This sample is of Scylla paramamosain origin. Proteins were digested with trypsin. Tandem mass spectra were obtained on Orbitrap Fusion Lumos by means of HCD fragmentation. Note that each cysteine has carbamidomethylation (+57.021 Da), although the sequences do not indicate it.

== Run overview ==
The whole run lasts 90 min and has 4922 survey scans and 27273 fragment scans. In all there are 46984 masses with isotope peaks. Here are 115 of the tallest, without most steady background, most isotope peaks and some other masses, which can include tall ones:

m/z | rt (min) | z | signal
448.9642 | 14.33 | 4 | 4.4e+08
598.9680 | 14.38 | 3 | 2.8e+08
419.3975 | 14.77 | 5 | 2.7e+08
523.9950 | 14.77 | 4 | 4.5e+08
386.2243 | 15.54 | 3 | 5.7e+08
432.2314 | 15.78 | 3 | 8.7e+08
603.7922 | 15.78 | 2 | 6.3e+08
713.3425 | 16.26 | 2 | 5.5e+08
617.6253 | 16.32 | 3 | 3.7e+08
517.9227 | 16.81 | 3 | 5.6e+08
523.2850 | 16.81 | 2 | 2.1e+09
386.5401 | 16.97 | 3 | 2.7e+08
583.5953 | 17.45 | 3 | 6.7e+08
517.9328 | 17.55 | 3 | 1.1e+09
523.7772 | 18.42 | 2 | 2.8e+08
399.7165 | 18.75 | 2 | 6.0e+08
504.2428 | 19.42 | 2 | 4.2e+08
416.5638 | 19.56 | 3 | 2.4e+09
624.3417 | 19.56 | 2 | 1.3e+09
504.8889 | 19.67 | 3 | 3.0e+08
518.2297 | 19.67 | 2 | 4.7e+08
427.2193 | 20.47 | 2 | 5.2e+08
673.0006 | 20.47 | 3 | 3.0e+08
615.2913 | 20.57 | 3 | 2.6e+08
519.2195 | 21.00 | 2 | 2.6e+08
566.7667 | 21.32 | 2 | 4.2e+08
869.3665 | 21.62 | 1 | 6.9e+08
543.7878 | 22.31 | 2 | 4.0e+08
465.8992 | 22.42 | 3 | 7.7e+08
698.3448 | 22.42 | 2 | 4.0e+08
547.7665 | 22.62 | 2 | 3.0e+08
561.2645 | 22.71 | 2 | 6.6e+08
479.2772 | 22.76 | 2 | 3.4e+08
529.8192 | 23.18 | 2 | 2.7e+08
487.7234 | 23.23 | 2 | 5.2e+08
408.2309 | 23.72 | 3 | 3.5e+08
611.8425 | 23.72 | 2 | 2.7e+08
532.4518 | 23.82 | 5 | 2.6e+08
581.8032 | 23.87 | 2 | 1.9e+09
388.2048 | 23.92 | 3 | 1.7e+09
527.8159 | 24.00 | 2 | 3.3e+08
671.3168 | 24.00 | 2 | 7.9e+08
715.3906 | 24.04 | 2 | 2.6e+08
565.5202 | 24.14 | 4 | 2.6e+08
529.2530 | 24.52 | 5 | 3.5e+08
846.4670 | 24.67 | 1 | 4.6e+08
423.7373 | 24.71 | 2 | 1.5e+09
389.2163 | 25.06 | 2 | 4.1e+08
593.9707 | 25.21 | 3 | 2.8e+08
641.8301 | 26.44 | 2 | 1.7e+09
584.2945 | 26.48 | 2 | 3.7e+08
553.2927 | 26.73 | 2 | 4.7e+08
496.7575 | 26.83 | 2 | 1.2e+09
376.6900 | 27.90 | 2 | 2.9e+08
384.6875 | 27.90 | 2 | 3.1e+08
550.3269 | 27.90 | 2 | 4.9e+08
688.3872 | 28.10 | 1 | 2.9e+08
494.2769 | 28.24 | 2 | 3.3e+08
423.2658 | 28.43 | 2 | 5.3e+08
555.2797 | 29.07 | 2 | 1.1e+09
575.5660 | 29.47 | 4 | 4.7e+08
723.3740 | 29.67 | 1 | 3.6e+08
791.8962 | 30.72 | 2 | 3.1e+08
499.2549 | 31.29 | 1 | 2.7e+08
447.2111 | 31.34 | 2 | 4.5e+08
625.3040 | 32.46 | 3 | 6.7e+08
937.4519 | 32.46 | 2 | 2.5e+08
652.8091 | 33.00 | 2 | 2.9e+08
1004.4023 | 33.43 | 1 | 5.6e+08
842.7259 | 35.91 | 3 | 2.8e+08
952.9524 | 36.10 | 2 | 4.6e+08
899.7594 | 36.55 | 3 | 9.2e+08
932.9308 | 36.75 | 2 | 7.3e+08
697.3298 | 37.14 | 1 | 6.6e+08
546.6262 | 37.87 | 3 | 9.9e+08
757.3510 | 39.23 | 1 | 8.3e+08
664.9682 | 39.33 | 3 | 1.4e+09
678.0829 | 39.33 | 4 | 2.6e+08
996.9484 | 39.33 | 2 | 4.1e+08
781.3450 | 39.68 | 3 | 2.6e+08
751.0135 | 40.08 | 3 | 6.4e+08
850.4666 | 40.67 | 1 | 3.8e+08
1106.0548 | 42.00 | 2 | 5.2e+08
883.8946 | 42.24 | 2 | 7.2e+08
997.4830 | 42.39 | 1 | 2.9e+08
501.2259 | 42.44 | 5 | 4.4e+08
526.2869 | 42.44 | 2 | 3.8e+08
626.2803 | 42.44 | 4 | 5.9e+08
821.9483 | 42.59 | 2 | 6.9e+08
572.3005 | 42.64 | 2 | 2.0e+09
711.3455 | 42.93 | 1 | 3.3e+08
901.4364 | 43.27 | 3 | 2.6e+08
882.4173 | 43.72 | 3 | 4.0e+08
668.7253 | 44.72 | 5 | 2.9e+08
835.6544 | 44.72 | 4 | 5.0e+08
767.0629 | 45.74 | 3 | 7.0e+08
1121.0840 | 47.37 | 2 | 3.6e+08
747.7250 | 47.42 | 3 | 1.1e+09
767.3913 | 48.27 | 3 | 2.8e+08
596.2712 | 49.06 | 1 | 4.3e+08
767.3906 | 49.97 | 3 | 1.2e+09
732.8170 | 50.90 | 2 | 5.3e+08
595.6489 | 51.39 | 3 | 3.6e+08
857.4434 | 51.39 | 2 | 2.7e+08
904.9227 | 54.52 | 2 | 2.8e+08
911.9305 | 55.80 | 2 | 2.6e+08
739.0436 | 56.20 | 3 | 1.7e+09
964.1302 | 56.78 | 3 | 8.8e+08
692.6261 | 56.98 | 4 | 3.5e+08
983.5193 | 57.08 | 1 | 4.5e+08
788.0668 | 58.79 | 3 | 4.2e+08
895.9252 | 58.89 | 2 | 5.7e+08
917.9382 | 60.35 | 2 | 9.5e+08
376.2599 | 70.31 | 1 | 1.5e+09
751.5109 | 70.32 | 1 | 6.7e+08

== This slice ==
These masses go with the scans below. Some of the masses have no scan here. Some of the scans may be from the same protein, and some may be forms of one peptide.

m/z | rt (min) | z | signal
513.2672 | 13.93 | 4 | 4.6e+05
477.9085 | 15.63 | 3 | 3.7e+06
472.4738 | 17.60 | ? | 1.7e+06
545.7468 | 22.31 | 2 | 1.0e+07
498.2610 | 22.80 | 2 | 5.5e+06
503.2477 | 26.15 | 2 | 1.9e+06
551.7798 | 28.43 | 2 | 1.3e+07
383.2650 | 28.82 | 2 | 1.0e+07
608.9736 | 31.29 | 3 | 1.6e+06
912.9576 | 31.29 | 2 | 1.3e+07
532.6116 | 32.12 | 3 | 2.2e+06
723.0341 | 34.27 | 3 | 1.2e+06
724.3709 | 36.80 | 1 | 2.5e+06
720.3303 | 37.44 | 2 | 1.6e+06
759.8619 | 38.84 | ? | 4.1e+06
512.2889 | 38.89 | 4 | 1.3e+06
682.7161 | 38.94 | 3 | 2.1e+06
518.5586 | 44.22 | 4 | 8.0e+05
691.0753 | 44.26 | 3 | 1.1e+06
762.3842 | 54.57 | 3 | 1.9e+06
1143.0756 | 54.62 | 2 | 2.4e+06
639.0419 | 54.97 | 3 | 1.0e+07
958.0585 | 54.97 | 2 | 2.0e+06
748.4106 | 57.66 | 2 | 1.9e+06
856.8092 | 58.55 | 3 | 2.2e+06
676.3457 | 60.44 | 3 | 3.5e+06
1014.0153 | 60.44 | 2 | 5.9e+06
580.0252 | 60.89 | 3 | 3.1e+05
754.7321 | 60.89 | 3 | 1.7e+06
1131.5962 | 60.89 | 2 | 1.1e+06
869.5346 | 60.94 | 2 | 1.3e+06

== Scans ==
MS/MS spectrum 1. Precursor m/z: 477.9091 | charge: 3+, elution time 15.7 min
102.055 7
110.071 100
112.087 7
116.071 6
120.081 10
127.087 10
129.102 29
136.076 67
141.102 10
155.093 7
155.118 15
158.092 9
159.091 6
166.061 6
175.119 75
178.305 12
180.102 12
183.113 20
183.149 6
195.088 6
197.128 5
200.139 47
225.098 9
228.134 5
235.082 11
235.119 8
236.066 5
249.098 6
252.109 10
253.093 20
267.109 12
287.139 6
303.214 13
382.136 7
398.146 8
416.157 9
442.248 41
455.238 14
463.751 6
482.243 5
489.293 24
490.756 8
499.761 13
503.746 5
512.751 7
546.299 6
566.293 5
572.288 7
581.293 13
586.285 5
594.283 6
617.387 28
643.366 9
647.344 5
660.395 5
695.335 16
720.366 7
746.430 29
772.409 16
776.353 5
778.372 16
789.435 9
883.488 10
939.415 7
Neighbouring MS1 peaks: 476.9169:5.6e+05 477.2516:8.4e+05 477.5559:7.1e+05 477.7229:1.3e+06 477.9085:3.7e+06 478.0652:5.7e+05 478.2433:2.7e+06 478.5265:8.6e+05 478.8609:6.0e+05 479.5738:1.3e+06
Possible sequences: not identified

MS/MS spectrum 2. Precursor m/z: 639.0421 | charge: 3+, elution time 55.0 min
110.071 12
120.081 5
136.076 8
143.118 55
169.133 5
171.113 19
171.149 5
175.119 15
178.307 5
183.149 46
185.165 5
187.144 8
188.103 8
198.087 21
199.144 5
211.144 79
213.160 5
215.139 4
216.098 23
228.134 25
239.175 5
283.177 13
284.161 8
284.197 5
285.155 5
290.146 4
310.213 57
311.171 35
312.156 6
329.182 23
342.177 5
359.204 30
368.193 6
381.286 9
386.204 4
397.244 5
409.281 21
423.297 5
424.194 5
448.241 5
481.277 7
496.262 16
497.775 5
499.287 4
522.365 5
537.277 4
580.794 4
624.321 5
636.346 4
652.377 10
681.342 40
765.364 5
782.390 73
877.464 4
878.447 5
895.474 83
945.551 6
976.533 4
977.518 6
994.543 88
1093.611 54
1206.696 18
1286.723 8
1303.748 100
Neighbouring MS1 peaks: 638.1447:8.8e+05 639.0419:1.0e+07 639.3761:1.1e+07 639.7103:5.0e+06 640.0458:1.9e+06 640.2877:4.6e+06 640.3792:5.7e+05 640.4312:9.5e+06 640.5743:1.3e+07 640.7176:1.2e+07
Possible sequences:
1. GIINTIPLVVLTGQHPSR - firm, 99%
Annotation: 175.12 [y1], 359.20 [y3], 496.26 [y4], 624.32 [y5], 681.34 [y6], 782.39 [y7], 895.47 [y8], 448.24 [y8(2+)], 994.54 [y9], 497.78 [y9(2+)], 1093.61 [y10], 1206.70 [y11], 1303.75 [y12], 652.38 [y12(2+)], 171.11 [b2], 284.20 [b3], 499.29 [b5], 342.18 [y3-NH3], 765.36 [y7-NH3], 877.46 [y8-H2O], 878.45 [y8-NH3], 976.53 [y9-H2O], 977.52 [y9-NH3], 1286.72 [y12-NH3], 481.28 [b5-H2O], 143.12 [a2], 171.15 [internal-VV-CO], 183.15 [internal-IP-CO], 185.17 [internal-LV-CO], 187.14 [internal-TI-CO], 188.10 [internal-NT-CO], 198.09 [internal-NT-H2O], 199.14 [internal-VV], 211.14 [internal-IP], 213.16 [internal-LV], 215.14 [internal-TI], 216.10 [internal-NT], 228.13 [internal-IN], 310.21 [internal-PLV], 311.17 [internal-INT-H2O], 329.18 [internal-INT], 409.28 [internal-PLVV], 423.30 [internal-IPLV], 424.19 [internal-TGQH], 522.37 [internal-PLVVL], 110.07 [immonium H]

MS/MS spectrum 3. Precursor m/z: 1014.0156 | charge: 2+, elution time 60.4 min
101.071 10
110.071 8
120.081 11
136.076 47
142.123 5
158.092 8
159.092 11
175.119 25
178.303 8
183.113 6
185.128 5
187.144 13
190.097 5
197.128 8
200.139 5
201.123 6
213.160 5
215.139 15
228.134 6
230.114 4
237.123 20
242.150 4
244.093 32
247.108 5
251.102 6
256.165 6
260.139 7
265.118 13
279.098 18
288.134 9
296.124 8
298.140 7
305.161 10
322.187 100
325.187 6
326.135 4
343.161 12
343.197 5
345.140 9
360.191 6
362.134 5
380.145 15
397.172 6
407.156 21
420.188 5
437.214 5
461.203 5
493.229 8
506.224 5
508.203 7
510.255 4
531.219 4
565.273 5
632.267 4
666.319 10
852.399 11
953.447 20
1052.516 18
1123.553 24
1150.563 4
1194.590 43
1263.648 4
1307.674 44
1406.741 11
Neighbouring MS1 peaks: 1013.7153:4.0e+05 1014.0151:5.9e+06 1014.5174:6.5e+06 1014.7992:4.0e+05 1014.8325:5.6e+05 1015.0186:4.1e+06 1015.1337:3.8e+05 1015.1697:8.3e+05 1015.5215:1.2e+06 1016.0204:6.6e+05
Possible sequences:
1. LTYDQVIAAVTWTQDFR - firm, 99%
Annotation: 175.12 [y1], 322.19 [y2], 437.21 [y3], 565.27 [y4], 666.32 [y5], 852.40 [y6], 953.45 [y7], 1052.52 [y8], 1123.55 [y9], 1194.59 [y10], 1307.67 [y11], 1406.74 [y12], 215.14 [b2], 493.23 [b4], 158.09 [y1-NH3], 305.16 [y2-NH3], 420.19 [y3-NH3], 197.13 [b2-H2O], 360.19 [b3-H2O], 187.14 [a2], 183.11 [internal-VT-H2O], 185.13 [internal-IA], 200.14 [internal-QV-CO], 201.12 [internal-VT], 213.16 [internal-VI], 228.13 [internal-QV], 230.11 [internal-TQ], 237.12 [internal-TY-CO], 242.15 [internal-AAV], 244.09 [internal-DQ], 247.11 [internal-TY-H2O], 251.10 [internal-YD-CO], 256.17 [internal-IAA], 260.14 [internal-TW-CO], 265.12 [internal-TY], 279.10 [internal-YD], 288.13 [internal-TW], 343.16 [internal-DQV], 343.20 [internal-AAVT], 345.14 [internal-TQD], 362.13 [internal-TYD-H2O], 380.15 [internal-TYD], 407.16 [internal-YDQ], 506.22 [internal-YDQV], 508.20 [internal-TYDQ], 531.22 [internal-WTQD], 101.07 [immonium Q], 120.08 [immonium F], 136.08 [immonium Y], 159.09 [immonium W]

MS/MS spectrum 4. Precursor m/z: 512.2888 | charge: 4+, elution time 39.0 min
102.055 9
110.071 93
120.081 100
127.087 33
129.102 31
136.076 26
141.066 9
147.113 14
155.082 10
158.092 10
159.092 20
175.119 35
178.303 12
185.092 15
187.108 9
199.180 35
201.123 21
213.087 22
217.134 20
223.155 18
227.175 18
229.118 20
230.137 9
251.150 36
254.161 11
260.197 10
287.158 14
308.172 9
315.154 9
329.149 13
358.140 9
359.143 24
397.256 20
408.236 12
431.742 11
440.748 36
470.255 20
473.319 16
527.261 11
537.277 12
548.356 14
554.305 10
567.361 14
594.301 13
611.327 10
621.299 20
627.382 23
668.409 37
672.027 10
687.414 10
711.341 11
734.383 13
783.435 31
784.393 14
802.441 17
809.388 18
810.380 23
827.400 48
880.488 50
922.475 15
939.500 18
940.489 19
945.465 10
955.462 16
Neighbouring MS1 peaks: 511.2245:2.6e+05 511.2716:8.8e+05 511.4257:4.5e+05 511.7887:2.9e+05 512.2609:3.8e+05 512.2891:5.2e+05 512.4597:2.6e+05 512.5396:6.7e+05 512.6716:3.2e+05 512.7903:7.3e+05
Possible sequences:
1. RPK[Carbamyl]EGTDLLLPDTGLHLK - good, 90%
Annotation: 147.11 [y1], 260.20 [y2], 397.26 [y3], 567.36 [y5], 668.41 [y6], 783.44 [y7], 880.49 [y8], 440.75 [y8(2+)], 254.16 [b2], 554.31 [b4], 611.33 [b5], 827.40 [b7], 940.49 [b8], 129.10 [y1-H2O], 431.74 [y8-H2O(2+)], 802.44 [y15-H2O(2+)], 408.24 [b3-NH3], 537.28 [b4-NH3], 594.30 [b5-NH3], 809.39 [b7-H2O], 810.38 [b7-NH3], 922.48 [b8-H2O], 308.17 [internal-GLH], 621.30 [internal-PDTGLH], 102.06 [immonium E], 110.07 [immonium H]

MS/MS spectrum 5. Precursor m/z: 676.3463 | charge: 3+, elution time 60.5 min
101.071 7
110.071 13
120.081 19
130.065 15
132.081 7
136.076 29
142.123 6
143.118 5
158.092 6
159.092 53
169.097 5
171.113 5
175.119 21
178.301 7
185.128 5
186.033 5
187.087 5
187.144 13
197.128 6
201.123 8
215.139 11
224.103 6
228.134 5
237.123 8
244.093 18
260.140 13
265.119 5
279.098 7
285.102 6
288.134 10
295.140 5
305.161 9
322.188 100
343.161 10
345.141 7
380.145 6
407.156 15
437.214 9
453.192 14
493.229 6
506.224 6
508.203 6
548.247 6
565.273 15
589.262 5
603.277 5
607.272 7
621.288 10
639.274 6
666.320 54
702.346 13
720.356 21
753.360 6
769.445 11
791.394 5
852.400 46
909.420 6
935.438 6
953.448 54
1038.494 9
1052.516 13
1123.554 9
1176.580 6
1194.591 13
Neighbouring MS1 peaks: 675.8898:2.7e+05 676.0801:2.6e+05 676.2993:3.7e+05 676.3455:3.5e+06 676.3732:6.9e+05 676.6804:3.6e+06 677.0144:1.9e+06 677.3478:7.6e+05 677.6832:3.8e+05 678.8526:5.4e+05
Same neutral mass as scan 3, at another charge and at about the same time. Shared peaks include that scan's y3, y4, y5, y6, y7, y8, y9 and y10.
Possible sequences:
1. LTYDQVIAAVTWTQDFR - firm, 99%
Annotation: 175.12 [y1], 322.19 [y2], 437.21 [y3], 565.27 [y4], 666.32 [y5], 852.40 [y6], 953.45 [y7], 1052.52 [y8], 1123.55 [y9], 1194.59 [y10], 215.14 [b2], 493.23 [b4], 621.29 [b5], 720.36 [b6], 158.09 [y1-NH3], 305.16 [y2-NH3], 548.25 [y4-NH3], 935.44 [y7-H2O], 1176.58 [y10-H2O], 197.13 [b2-H2O], 603.28 [b5-H2O], 702.35 [b6-H2O], 187.14 [a2], 143.12 [internal-AV-CO], 171.11 [internal-AV], 185.13 [internal-IA], 201.12 [internal-VT], 228.13 [internal-QV], 237.12 [internal-TY-CO], 244.09 [internal-DQ], 260.14 [internal-TW-CO], 265.12 [internal-TY], 279.10 [internal-YD], 288.13 [internal-TW], 343.16 [internal-DQV], 345.14 [internal-TQD], 380.15 [internal-TYD], 407.16 [internal-YDQ], 506.22 [internal-YDQV], 508.20 [internal-TYDQ], 101.07 [immonium Q], 120.08 [immonium F], 136.08 [immonium Y], 159.09 [immonium W]

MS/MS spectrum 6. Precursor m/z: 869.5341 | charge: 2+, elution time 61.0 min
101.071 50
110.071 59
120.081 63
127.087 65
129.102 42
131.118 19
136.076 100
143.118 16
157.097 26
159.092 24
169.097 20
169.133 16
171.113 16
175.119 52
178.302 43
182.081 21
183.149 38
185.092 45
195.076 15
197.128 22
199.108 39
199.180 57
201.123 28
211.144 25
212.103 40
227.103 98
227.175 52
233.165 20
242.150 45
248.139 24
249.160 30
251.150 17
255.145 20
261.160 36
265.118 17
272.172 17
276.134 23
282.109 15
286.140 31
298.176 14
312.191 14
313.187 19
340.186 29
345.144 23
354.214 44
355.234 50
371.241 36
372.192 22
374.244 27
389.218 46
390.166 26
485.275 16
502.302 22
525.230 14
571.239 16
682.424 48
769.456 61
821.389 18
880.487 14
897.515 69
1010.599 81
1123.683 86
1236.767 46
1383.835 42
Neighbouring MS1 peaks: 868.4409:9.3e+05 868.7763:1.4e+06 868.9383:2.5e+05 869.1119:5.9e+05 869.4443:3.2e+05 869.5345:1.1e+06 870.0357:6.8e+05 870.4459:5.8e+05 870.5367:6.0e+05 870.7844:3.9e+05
Possible sequences:
1. LLQFLLLQSPLTPVR - firm, 99%
Annotation: 175.12 [y1], 371.24 [y3], 682.42 [y6], 769.46 [y7], 897.52 [y8], 1010.60 [y9], 1123.68 [y10], 1236.77 [y11], 1383.84 [y12], 227.18 [b2], 355.23 [b3], 502.30 [b4], 354.21 [y3-NH3], 880.49 [y8-NH3], 485.28 [b4-NH3], 199.18 [a2], 298.18 [internal-SPL], 312.19 [internal-PLT], 374.24 [internal-FLL], 389.22 [internal-LQF], 101.07 [immonium Q], 120.08 [immonium F]

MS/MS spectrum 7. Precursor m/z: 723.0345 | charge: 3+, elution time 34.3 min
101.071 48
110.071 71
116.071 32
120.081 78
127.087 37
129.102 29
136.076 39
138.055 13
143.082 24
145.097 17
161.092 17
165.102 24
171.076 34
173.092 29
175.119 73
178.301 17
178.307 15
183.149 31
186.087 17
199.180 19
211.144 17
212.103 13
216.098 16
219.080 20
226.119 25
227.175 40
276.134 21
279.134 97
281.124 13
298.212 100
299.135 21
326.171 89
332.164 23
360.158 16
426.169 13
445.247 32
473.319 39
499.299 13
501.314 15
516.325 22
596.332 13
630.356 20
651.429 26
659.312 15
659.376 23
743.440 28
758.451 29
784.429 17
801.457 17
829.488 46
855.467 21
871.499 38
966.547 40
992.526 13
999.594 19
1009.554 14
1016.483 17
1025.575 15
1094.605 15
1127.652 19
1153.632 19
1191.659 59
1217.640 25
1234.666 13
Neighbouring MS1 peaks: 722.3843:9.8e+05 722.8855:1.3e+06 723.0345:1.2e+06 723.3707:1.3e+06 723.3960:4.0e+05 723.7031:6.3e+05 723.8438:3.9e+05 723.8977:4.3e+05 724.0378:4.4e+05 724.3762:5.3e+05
Possible sequences: unidentified

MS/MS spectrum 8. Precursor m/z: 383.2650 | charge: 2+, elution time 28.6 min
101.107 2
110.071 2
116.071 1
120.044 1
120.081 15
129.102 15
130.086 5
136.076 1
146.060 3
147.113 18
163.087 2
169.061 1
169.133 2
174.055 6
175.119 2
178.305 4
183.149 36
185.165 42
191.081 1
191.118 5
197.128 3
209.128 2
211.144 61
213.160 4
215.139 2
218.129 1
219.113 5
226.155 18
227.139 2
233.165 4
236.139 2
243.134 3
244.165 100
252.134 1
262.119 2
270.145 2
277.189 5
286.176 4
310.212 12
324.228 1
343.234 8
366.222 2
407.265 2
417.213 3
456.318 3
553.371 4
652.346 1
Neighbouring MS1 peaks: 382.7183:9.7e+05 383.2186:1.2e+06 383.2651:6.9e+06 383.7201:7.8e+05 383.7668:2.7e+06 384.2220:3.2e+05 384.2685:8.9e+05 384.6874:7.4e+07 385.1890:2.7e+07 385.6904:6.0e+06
Possible sequences:
1. VLPLVPK - firm, 98%
Annotation: 147.11 [y1], 244.17 [y2], 343.23 [y3], 456.32 [y4], 553.37 [y5], 277.19 [y5(2+)], 213.16 [b2], 310.21 [b3], 129.10 [y1-H2O], 130.09 [y1-NH3], 226.16 [y2-H2O], 227.14 [y2-NH3], 185.17 [a2], 169.13 [internal-VP-CO], 183.15 [internal-LP-CO], 197.13 [internal-VP], 211.14 [internal-LP], 324.23 [internal-LPL], 407.27 [internal-PLVP], 101.11 [immonium K]

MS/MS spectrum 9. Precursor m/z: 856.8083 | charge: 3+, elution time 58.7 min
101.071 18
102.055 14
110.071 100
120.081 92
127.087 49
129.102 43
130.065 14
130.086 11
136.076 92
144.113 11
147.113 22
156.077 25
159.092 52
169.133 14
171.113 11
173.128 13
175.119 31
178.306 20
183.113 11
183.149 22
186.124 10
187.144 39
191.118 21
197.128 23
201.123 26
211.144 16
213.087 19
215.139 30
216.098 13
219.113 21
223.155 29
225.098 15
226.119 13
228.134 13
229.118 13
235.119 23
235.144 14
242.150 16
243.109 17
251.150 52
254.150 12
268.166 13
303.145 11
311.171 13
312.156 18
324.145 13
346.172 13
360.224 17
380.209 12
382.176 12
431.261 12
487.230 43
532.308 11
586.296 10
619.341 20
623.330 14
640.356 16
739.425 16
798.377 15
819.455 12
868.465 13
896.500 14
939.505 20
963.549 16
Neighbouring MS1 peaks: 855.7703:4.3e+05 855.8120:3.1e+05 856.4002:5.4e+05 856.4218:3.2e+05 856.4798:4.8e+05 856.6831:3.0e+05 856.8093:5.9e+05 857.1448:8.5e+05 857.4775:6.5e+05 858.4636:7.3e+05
Possible sequences:
1. HLFK[Carbamyl]AVEALTLNQLQSLSTANVK - good, 85%
Annotation: 147.11 [y1], 360.22 [y3], 431.26 [y4], 532.31 [y5], 619.34 [y6], 819.46 [y8], 251.15 [b2], 640.36 [b5], 739.43 [b6], 868.47 [b7], 939.51 [b8], 129.10 [y1-H2O], 130.09 [y1-NH3], 380.21 [b3-H2O], 623.33 [b5-NH3], 223.16 [a2], 101.07 [immonium Q], 102.06 [immonium E], 110.07 [immonium H], 120.08 [immonium F]

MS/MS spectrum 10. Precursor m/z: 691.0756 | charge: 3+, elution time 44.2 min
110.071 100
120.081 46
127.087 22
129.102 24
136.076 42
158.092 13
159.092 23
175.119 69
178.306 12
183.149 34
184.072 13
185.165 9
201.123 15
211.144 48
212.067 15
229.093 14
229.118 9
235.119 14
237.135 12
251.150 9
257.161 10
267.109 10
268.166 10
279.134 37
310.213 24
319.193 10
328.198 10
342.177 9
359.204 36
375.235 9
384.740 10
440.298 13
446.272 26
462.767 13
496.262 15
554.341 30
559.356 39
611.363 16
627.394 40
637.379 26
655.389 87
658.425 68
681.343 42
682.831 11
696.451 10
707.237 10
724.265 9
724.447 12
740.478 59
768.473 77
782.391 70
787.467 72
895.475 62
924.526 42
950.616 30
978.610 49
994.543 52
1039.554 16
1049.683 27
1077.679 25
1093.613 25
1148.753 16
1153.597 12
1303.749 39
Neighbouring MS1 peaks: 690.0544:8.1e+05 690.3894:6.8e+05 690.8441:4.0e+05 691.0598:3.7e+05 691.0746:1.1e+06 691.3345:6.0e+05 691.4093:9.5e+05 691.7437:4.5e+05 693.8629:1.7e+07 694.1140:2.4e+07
Against scan 2, the neutral mass is about 156.10 Da heavier. Shared peaks include that scan's y3, y4, y6, y7, y8, y9, y10 and y12. Shifted by that mass: that scan's b3 to 440.30 (b4 here), b5 to 655.39 (b6 here).
Possible sequences:
1. RGIINTIPLVVLTGQHPSR - firm, 99%
Annotation: 175.12 [y1], 359.20 [y3], 496.26 [y4], 681.34 [y6], 782.39 [y7], 895.48 [y8], 994.54 [y9], 1093.61 [y10], 1303.75 [y12], 440.30 [b4], 554.34 [b5], 655.39 [b6], 328.20 [b6(2+)], 768.47 [b7], 384.74 [b7(2+)], 978.61 [b9], 1077.68 [b10], 724.45 [b14(2+)], 158.09 [y1-NH3], 342.18 [y3-NH3], 637.38 [b6-H2O], 319.19 [b6-H2O(2+)], 627.39 [a6], 740.48 [a7], 950.62 [a9], 1049.68 [a10], 183.15 [internal-IP-CO], 211.14 [internal-IP], 235.12 [internal-HP], 310.21 [internal-PLV], 110.07 [immonium H]

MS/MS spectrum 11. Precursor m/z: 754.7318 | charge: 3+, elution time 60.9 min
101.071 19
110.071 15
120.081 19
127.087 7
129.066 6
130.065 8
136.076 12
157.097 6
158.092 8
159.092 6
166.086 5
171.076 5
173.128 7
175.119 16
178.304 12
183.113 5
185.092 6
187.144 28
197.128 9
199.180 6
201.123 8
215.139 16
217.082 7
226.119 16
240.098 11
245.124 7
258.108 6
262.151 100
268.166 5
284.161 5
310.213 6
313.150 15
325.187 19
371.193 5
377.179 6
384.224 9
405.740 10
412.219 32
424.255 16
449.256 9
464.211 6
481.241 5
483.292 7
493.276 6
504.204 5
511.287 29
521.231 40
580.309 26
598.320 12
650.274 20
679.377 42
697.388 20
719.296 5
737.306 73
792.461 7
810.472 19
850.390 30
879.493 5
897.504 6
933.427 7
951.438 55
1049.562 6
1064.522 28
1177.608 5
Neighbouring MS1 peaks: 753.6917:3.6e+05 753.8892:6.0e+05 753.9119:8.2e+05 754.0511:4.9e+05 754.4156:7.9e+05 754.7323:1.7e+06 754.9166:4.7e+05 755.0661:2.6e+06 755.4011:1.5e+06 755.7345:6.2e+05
Possible sequences:
1. SPQVVSVISSTLITLSEGSDSR - firm, 99%
Annotation: 175.12 [y1], 262.15 [y2], 377.18 [y3], 464.21 [y4], 521.23 [y5], 650.27 [y6], 737.31 [y7], 850.39 [y8], 951.44 [y9], 1064.52 [y10], 1177.61 [y11], 185.09 [b2], 313.15 [b3], 412.22 [b4], 511.29 [b5], 598.32 [b6], 697.39 [b7], 810.47 [b8], 897.50 [b9], 158.09 [y1-NH3], 245.12 [y2-NH3], 504.20 [y5-NH3], 719.30 [y7-H2O], 933.43 [y9-H2O], 493.28 [b5-H2O], 580.31 [b6-H2O], 679.38 [b7-H2O], 792.46 [b8-H2O], 879.49 [b9-H2O], 157.10 [a2], 384.22 [a4], 483.29 [a5], 173.13 [internal-IS-CO], 183.11 [internal-IS-H2O], 187.14 [internal-TL-CO], 197.13 [internal-TL-H2O], 201.12 [internal-IS], 215.14 [internal-TL], 217.08 [internal-SE], 226.12 [internal-PQ], 325.19 [internal-PQV], 424.26 [internal-PQVV], 101.07 [immonium Q]

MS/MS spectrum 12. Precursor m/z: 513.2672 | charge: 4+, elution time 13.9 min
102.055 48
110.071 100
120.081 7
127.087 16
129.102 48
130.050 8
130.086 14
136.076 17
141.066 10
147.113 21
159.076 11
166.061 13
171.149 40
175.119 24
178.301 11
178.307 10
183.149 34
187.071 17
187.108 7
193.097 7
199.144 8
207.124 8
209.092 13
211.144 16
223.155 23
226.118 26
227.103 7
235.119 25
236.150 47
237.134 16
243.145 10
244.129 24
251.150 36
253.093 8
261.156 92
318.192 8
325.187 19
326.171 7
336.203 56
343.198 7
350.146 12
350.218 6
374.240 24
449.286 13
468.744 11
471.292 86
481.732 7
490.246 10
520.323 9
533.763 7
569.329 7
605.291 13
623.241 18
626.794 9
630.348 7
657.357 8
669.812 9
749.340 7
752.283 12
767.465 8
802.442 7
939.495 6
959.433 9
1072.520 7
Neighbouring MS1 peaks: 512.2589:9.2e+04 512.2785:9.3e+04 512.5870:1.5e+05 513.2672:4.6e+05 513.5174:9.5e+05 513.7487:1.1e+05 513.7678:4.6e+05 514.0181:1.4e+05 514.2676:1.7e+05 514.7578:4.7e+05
Possible sequences:
1. VVHLAK[Carbamyl]HPHDSEGEPINK - fair, 70%
Annotation: 147.11 [y1], 261.16 [y2], 374.24 [y3], 471.29 [y4], 236.15 [y4(2+)], 657.36 [y6], 199.14 [b2], 336.20 [b3], 449.29 [b4], 520.32 [b5], 129.10 [y1-H2O], 130.09 [y1-NH3], 243.15 [y2-H2O], 244.13 [y2-NH3], 318.19 [b3-H2O], 171.15 [a2], 159.08 [internal-EG-CO], 183.15 [internal-PI-CO], 187.07 [internal-EG], 207.12 [internal-HP-CO], 209.09 [internal-EP-H2O], 211.14 [internal-PI], 223.16 [internal-HL-CO], 227.10 [internal-EP], 235.12 [internal-HP], 237.13 [internal-VH], 251.15 [internal-HL], 253.09 [internal-HD], 325.19 [internal-PIN], 350.15 [internal-PHD], 350.22 [internal-VHL], 623.24 [internal-PHDSEG], 102.06 [immonium E], 110.07 [immonium H]

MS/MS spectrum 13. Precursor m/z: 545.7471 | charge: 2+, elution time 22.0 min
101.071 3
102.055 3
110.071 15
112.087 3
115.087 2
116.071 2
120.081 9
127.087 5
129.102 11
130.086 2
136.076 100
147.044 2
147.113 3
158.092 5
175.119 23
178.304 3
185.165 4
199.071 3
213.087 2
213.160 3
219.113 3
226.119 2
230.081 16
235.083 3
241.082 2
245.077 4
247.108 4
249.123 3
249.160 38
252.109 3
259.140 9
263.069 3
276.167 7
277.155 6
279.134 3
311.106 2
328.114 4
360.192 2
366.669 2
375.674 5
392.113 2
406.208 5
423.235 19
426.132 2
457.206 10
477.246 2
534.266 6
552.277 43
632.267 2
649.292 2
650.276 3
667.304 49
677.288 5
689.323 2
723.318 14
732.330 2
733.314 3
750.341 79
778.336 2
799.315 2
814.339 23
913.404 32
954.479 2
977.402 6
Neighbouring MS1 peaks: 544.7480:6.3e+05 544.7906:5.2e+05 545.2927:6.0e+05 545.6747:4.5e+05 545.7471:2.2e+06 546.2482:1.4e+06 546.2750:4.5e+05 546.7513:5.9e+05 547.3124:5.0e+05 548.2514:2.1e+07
Possible sequences:
1. LYM[Oxidation]DEFTR - firm, 99%
Annotation: 175.12 [y1], 276.17 [y2], 423.24 [y3], 552.28 [y4], 667.30 [y5], 814.34 [y6], 977.40 [y7], 277.16 [b2], 158.09 [y1-NH3], 406.21 [y3-NH3], 534.27 [y4-H2O], 649.29 [y5-H2O], 650.28 [y5-NH3], 750.34 [y6-CH4SO], 913.40 [y7-CH4SO], 360.19 [b3-CH4SO], 249.16 [a2], 245.08 [internal-DE], 249.12 [internal-FT], 263.07 [internal-M[Oxidation]D], 311.11 [internal-YM[Oxidation]], 392.11 [internal-M[Oxidation]DE], 426.13 [internal-YM[Oxidation]D], 102.06 [immonium E], 112.09 [immonium R-NH3], 120.08 [immonium F], 136.08 [immonium Y]

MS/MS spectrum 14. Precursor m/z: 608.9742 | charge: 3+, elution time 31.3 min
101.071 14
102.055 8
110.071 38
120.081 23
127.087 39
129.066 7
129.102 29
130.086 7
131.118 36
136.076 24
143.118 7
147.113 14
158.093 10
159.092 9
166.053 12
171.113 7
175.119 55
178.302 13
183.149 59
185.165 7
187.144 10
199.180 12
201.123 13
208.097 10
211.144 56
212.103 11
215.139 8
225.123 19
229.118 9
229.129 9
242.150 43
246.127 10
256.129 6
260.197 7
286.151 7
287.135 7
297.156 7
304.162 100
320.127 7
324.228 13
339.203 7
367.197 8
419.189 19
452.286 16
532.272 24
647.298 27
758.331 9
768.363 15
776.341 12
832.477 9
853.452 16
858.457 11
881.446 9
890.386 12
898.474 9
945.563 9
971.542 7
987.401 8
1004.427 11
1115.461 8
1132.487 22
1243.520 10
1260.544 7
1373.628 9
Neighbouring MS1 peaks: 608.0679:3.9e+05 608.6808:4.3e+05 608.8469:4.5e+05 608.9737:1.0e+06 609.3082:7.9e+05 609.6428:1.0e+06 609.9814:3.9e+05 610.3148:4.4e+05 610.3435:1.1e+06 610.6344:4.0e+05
Possible sequences:
1. LQPIIQGANNEDIDER - firm, 99%
Annotation: 175.12 [y1], 304.16 [y2], 419.19 [y3], 532.27 [y4], 647.30 [y5], 776.34 [y6], 890.39 [y7], 1004.43 [y8], 1132.49 [y10], 1260.54 [y11], 1373.63 [y12], 242.15 [b2], 339.20 [b3], 452.29 [b4], 158.09 [y1-NH3], 286.15 [y2-H2O], 287.14 [y2-NH3], 758.33 [y6-H2O], 987.40 [y8-NH3], 1115.46 [y10-NH3], 1243.52 [y11-NH3], 225.12 [b2-NH3], 129.07 [internal-GA], 183.15 [internal-PI-CO], 201.12 [internal-DI-CO], 211.14 [internal-PI], 229.12 [internal-DI], 324.23 [internal-PII], 101.07 [immonium Q], 102.06 [immonium E]

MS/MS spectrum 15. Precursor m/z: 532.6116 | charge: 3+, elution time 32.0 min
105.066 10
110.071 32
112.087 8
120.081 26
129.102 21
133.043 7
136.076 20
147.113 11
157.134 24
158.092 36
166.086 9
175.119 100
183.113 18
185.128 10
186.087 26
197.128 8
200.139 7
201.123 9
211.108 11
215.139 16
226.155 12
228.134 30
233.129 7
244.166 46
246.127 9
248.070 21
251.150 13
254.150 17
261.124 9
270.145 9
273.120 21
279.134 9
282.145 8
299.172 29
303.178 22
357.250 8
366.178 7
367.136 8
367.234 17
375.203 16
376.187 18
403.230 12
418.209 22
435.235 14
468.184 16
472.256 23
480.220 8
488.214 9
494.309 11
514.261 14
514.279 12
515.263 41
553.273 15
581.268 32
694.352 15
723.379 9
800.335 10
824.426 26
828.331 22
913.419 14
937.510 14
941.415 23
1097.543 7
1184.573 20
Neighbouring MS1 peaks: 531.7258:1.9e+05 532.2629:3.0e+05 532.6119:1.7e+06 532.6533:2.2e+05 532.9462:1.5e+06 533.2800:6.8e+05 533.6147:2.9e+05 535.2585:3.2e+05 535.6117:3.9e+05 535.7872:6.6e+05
Possible sequences:
1. INAISCLTNDHLPK - firm, 99%
Annotation: 147.11 [y1], 244.17 [y2], 357.25 [y3], 494.31 [y4], 723.38 [y6], 824.43 [y7], 937.51 [y8], 1097.54 [y9], 1184.57 [y10], 228.13 [b2], 299.17 [b3], 129.10 [y1-H2O], 226.16 [y2-H2O], 211.11 [b2-NH3], 282.15 [b3-NH3], 200.14 [a2], 366.18 [internal-DHL], 367.14 [internal-NDH], 468.18 [internal-TNDH], 480.22 [internal-NDHL], 110.07 [immonium H], 133.04 [immonium C(cam)]

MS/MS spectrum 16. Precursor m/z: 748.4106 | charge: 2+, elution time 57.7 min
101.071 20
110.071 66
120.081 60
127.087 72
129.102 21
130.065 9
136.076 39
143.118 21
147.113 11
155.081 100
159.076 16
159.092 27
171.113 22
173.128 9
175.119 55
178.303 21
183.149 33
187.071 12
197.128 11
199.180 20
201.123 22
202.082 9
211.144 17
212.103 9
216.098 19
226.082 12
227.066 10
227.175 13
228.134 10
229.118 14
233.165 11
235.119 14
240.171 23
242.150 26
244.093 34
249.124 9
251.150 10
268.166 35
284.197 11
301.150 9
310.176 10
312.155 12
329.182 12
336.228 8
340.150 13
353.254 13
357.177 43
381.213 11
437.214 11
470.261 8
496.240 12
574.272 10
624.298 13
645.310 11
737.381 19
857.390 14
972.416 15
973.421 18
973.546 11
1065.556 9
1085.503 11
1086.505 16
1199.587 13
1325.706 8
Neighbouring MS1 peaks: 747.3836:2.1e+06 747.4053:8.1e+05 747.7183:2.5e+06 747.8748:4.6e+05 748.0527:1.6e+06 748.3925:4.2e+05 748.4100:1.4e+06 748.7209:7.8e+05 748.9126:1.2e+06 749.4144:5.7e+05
Possible sequences:
1. GLIFTNILQDAYK - firm, 99%
Annotation: 147.11 [y1], 310.18 [y2], 381.21 [y3], 496.24 [y4], 624.30 [y5], 737.38 [y6], 1065.56 [y9], 1325.71 [y11], 171.11 [b2], 284.20 [b3], 129.10 [y1-H2O], 143.12 [a2], 101.07 [immonium Q], 120.08 [immonium F], 136.08 [immonium Y]

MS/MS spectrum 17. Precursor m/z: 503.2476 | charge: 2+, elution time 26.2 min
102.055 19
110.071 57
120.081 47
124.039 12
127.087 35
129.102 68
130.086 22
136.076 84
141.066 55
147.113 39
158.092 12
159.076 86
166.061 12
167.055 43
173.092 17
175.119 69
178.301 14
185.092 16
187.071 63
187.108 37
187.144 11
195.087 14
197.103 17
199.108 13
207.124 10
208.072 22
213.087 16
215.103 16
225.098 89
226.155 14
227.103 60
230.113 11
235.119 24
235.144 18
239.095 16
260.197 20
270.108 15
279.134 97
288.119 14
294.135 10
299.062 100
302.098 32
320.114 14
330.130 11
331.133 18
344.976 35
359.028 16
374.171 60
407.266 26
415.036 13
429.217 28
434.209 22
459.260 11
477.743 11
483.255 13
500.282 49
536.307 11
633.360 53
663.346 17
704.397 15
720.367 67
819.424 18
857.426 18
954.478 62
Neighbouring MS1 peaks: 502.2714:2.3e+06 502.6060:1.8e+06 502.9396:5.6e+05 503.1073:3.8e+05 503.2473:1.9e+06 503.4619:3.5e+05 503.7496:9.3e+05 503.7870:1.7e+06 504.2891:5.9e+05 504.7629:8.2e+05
Possible sequences:
1. GEDAPEFLK - firm, 99%
Annotation: 147.11 [y1], 260.20 [y2], 407.27 [y3], 536.31 [y4], 633.36 [y5], 704.40 [y6], 819.42 [y7], 187.07 [b2], 302.10 [b3], 129.10 [y1-H2O], 130.09 [y1-NH3], 159.08 [a2], 374.17 [internal-PEF], 102.06 [immonium E], 120.08 [immonium F]

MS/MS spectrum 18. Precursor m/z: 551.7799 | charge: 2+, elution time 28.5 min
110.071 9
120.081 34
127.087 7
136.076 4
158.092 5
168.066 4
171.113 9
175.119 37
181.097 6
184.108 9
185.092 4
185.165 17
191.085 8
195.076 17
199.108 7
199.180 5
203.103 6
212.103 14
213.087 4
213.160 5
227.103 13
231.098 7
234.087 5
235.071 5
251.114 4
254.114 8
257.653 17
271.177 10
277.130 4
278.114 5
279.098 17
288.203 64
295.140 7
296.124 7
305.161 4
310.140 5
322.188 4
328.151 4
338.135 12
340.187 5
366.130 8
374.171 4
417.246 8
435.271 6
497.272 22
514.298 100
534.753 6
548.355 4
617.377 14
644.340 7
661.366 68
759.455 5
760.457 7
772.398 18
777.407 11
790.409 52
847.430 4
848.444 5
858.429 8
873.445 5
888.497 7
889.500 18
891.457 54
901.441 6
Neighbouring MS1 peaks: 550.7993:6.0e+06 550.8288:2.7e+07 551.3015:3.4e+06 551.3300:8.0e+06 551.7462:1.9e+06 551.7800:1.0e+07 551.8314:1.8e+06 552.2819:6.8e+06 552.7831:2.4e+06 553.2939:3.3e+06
Possible sequences:
1. NPTEFPEIR - firm, 99%
Annotation: 175.12 [y1], 288.20 [y2], 417.25 [y3], 514.30 [y4], 257.65 [y4(2+)], 661.37 [y5], 790.41 [y6], 891.46 [y7], 212.10 [b2], 158.09 [y1-NH3], 271.18 [y2-NH3], 497.27 [y4-NH3], 644.34 [y5-NH3], 772.40 [y6-H2O], 873.45 [y7-H2O], 195.08 [b2-NH3], 295.14 [b3-H2O], 296.12 [b3-NH3], 184.11 [a2], 171.11 [internal-PT-CO], 181.10 [internal-PT-H2O], 199.11 [internal-PT], 203.10 [internal-TE-CO], 213.09 [internal-TE-H2O], 227.10 [internal-PE], 231.10 [internal-TE], 310.14 [internal-PTE-H2O], 328.15 [internal-PTE], 340.19 [internal-PEI], 374.17 [internal-EFP], 120.08 [immonium F]

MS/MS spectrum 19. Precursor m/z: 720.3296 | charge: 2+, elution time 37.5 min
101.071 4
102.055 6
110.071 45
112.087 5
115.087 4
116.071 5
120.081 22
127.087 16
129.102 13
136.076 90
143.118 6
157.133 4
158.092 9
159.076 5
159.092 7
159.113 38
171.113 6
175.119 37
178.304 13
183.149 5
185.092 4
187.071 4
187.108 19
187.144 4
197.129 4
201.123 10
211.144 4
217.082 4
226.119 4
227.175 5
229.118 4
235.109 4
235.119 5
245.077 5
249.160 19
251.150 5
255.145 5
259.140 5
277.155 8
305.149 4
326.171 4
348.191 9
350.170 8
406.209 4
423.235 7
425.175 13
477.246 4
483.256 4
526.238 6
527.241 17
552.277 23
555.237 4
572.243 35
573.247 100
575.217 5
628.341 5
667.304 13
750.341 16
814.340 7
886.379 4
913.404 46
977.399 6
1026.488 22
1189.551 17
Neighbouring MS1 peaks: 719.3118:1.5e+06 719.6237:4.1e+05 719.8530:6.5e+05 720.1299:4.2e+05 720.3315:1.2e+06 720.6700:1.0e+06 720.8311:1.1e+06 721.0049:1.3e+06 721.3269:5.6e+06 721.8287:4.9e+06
Against scan 13, the neutral mass is about 349.16 Da heavier. The peaks in common include scan 13's y1, y3, y4, y5, y6 and y7.
Possible sequences:
1. SVYLYM[Oxidation]DEFTR - firm, 99%
Annotation: 175.12 [y1], 423.24 [y3], 552.28 [y4], 667.30 [y5], 814.34 [y6], 977.40 [y7], 187.11 [b2], 350.17 [b3], 158.09 [y1-NH3], 259.14 [y2-NH3], 406.21 [y3-NH3], 750.34 [y6-CH4SO], 913.40 [y7-CH4SO], 1026.49 [y8-CH4SO], 1189.55 [y9-CH4SO], 159.11 [a2], 102.06 [immonium E], 112.09 [immonium R-NH3], 120.08 [immonium F], 136.08 [immonium Y]

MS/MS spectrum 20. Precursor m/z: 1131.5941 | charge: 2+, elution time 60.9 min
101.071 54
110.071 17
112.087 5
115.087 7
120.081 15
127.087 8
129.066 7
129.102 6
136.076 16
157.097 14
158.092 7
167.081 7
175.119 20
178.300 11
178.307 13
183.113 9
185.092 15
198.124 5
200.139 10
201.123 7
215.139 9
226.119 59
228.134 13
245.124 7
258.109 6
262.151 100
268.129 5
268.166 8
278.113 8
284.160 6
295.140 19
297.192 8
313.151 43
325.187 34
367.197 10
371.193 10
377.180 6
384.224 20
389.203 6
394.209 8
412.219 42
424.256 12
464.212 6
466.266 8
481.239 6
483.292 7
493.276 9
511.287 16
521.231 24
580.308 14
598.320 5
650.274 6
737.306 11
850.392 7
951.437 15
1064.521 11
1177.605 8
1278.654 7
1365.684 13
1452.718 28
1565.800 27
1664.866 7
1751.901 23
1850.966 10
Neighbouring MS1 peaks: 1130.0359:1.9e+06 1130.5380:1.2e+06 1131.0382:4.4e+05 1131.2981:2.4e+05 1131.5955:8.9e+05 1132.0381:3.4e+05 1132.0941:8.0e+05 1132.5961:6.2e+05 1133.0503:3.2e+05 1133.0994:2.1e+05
Same neutral mass as scan 11, at another charge and at about the same time. Recurring here: scan 11's y4, y5, y6, y7, y8, y9, y10 and y11.
Possible sequences:
1. SPQVVSVISSTLITLSEGSDSR - firm, 99%
Annotation: 175.12 [y1], 262.15 [y2], 377.18 [y3], 464.21 [y4], 521.23 [y5], 650.27 [y6], 737.31 [y7], 850.39 [y8], 951.44 [y9], 1064.52 [y10], 1177.61 [y11], 1278.65 [y12], 1365.68 [y13], 1452.72 [y14], 1565.80 [y15], 1664.87 [y16], 1751.90 [y17], 1850.97 [y18], 185.09 [b2], 313.15 [b3], 412.22 [b4], 511.29 [b5], 598.32 [b6], 158.09 [y1-NH3], 245.12 [y2-NH3], 167.08 [b2-H2O], 295.14 [b3-H2O], 394.21 [b4-H2O], 493.28 [b5-H2O], 580.31 [b6-H2O], 157.10 [a2], 384.22 [a4], 483.29 [a5], 183.11 [internal-IS-H2O], 198.12 [internal-PQ-CO], 200.14 [internal-QV-CO], 201.12 [internal-IS], 215.14 [internal-TL], 226.12 [internal-PQ], 228.13 [internal-QV], 325.19 [internal-PQV], 389.20 [internal-ISST], 424.26 [internal-PQVV], 101.07 [immonium Q], 112.09 [immonium R-NH3]

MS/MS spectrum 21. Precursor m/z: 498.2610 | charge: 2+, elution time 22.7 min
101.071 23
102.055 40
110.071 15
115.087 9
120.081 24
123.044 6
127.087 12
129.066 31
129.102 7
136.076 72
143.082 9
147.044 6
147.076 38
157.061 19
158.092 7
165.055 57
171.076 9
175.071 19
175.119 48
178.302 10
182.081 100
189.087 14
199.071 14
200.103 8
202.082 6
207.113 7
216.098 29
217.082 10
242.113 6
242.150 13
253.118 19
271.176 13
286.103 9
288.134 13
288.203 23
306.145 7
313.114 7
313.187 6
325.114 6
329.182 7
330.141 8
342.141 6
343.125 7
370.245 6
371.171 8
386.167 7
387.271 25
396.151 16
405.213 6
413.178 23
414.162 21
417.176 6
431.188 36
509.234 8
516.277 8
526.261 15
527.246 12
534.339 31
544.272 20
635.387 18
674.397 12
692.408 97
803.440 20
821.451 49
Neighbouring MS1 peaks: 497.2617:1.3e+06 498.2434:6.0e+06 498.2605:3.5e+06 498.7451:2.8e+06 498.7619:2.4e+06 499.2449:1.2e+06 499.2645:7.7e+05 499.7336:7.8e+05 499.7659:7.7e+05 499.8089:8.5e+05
Possible sequences:
1. SSEGTFVIR - firm, 99%
Annotation: 175.12 [y1], 288.20 [y2], 387.27 [y3], 534.34 [y4], 635.39 [y5], 692.41 [y6], 821.45 [y7], 175.07 [b2], 158.09 [y1-NH3], 271.18 [y2-NH3], 370.25 [y3-NH3], 674.40 [y6-H2O], 803.44 [y7-H2O], 157.06 [b2-H2O], 286.10 [b3-H2O], 343.13 [b4-H2O], 147.08 [a2], 288.13 [internal-GTF-H2O], 306.15 [internal-GTF], 405.21 [internal-GTFV], 102.06 [immonium E], 120.08 [immonium F]

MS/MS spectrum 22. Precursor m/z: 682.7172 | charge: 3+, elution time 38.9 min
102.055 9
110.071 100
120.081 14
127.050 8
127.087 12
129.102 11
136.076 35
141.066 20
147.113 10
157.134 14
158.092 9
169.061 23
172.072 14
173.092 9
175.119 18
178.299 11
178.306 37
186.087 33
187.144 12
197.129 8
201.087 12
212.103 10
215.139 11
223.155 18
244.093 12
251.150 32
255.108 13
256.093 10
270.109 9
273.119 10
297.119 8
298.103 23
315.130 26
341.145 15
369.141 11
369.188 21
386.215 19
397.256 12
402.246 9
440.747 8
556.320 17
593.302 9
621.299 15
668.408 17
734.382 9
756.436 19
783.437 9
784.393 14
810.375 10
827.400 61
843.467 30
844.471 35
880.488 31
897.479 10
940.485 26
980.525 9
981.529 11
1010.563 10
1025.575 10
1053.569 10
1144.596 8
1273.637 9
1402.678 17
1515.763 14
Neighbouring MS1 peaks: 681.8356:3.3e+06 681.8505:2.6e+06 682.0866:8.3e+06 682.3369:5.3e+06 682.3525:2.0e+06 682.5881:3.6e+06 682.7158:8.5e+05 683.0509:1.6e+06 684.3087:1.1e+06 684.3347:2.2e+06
Possible sequences:
1. RPK[Carbamyl]EGTDLLLPDTGLHLK - tentative, 40%
Annotation: 147.11 [y1], 397.26 [y3], 668.41 [y6], 783.44 [y7], 880.49 [y8], 440.75 [y8(2+)], 827.40 [b7], 940.49 [b8], 1053.57 [b9], 129.10 [y1-H2O], 810.38 [b7-NH3], 1025.58 [a9], 621.30 [internal-PDTGLH], 102.06 [immonium E], 110.07 [immonium H]

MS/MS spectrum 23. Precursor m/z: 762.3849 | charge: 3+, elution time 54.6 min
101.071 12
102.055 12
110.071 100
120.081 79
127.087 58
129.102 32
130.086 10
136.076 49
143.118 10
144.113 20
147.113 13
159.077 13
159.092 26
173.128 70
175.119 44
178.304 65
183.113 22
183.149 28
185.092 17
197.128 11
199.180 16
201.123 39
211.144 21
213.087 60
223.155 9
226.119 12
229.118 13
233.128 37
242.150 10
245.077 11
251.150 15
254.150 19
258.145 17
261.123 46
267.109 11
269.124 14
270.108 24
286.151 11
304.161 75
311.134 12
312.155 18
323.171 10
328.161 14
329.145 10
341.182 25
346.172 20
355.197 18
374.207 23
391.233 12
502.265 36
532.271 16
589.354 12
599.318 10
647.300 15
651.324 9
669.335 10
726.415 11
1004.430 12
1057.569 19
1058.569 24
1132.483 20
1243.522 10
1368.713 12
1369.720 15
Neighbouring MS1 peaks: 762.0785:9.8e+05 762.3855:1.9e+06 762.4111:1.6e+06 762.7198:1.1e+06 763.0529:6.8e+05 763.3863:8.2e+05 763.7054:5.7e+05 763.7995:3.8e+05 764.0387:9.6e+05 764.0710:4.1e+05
Compared with scan 14, this peptide measures about 460.23 Da heavier. Shared peaks include that scan's y1, y2, y4, y5, y8 and y10.
Possible sequences:
1. SIPYLQPIIQGANNEDIDER - good, 90%
Annotation: 175.12 [y1], 304.16 [y2], 532.27 [y4], 647.30 [y5], 1004.43 [y8], 1132.48 [y10], 201.12 [b2], 286.15 [y2-H2O], 1243.52 [y11-NH3], 183.11 [b2-H2O], 173.13 [a2], 374.21 [internal-IPY], 502.27 [internal-PYLQ], 599.32 [internal-PYLQP], 101.07 [immonium Q], 102.06 [immonium E], 136.08 [immonium Y]

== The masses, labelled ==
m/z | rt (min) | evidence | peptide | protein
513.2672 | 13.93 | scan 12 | VVHLAK[Carbamyl]HPHDSEGEPINK (uncertain) | Clotting protein (A0A3G1VUM8), if the peptide is right
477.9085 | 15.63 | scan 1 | unknown | -
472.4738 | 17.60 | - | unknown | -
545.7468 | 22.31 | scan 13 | LYM[Oxidation]DEFTR | Clotting protein (A0A3G1VUM8)
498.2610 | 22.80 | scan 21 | SSEGTFVIR | Clotting protein (A0A3G1VUM8)
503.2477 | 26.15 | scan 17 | GEDAPEFLK | Clotting protein (A0A3G1VUM8)
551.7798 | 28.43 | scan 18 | NPTEFPEIR | Clotting protein (A0A3G1VUM8)
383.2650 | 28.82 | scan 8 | VLPLVPK | Clotting protein (A0A3G1VUM8)
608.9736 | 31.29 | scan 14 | LQPIIQGANNEDIDER | Clotting protein (A0A3G1VUM8)
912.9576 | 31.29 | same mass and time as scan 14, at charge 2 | LQPIIQGANNEDIDER | Clotting protein (A0A3G1VUM8)
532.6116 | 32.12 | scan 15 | INAISCLTNDHLPK | Clotting protein (A0A3G1VUM8)
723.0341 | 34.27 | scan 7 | unknown | -
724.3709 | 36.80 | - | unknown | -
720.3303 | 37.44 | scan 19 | SVYLYM[Oxidation]DEFTR | Clotting protein (A0A3G1VUM8)
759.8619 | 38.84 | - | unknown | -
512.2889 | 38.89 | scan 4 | RPK[Carbamyl]EGTDLLLPDTGLHLK | Clotting protein (A0A3G1VUM8)
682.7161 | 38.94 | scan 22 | RPK[Carbamyl]EGTDLLLPDTGLHLK (only a guess) | Clotting protein (A0A3G1VUM8), if the peptide is right
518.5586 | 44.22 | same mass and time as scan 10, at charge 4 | RGIINTIPLVVLTGQHPSR | Clotting protein (A0A3G1VUM8)
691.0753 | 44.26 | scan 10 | RGIINTIPLVVLTGQHPSR | Clotting protein (A0A3G1VUM8)
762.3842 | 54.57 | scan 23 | SIPYLQPIIQGANNEDIDER | Clotting protein (A0A3G1VUM8)
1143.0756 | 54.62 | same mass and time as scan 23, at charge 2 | SIPYLQPIIQGANNEDIDER | Clotting protein (A0A3G1VUM8)
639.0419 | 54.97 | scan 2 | GIINTIPLVVLTGQHPSR | Clotting protein (A0A3G1VUM8)
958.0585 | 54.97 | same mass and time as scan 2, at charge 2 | GIINTIPLVVLTGQHPSR | Clotting protein (A0A3G1VUM8)
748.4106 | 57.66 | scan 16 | GLIFTNILQDAYK | Clotting protein (A0A3G1VUM8)
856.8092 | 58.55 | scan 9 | HLFK[Carbamyl]AVEALTLNQLQSLSTANVK | Clotting protein (A0A3G1VUM8)
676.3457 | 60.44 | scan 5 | LTYDQVIAAVTWTQDFR | Clotting protein (A0A3G1VUM8)
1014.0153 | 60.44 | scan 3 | LTYDQVIAAVTWTQDFR | Clotting protein (A0A3G1VUM8)
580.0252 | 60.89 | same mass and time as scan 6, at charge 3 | LLQFLLLQSPLTPVR | Clotting protein (A0A3G1VUM8)
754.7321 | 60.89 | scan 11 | SPQVVSVISSTLITLSEGSDSR | Clotting protein (A0A3G1VUM8)
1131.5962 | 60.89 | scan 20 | SPQVVSVISSTLITLSEGSDSR | Clotting protein (A0A3G1VUM8)
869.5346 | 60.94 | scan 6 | LLQFLLLQSPLTPVR | Clotting protein (A0A3G1VUM8)

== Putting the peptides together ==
- Scans 2, 3, 4, 5, 6, 8, 9, 10, 11, 13, 14, 15, 16, 17, 18, 19, 20, 21 and 23: 17 peptides of Clotting protein (A0A3G1VUM8). These scans cover residues 132-150, 272-280, 386-394, 457-471, 560-593, 609-617, 646-667, 692-702, 744-756, 982-999, 1200-1206 and 1268-1307 of its 1537 residues. Scans 12 and 22 may belong here too.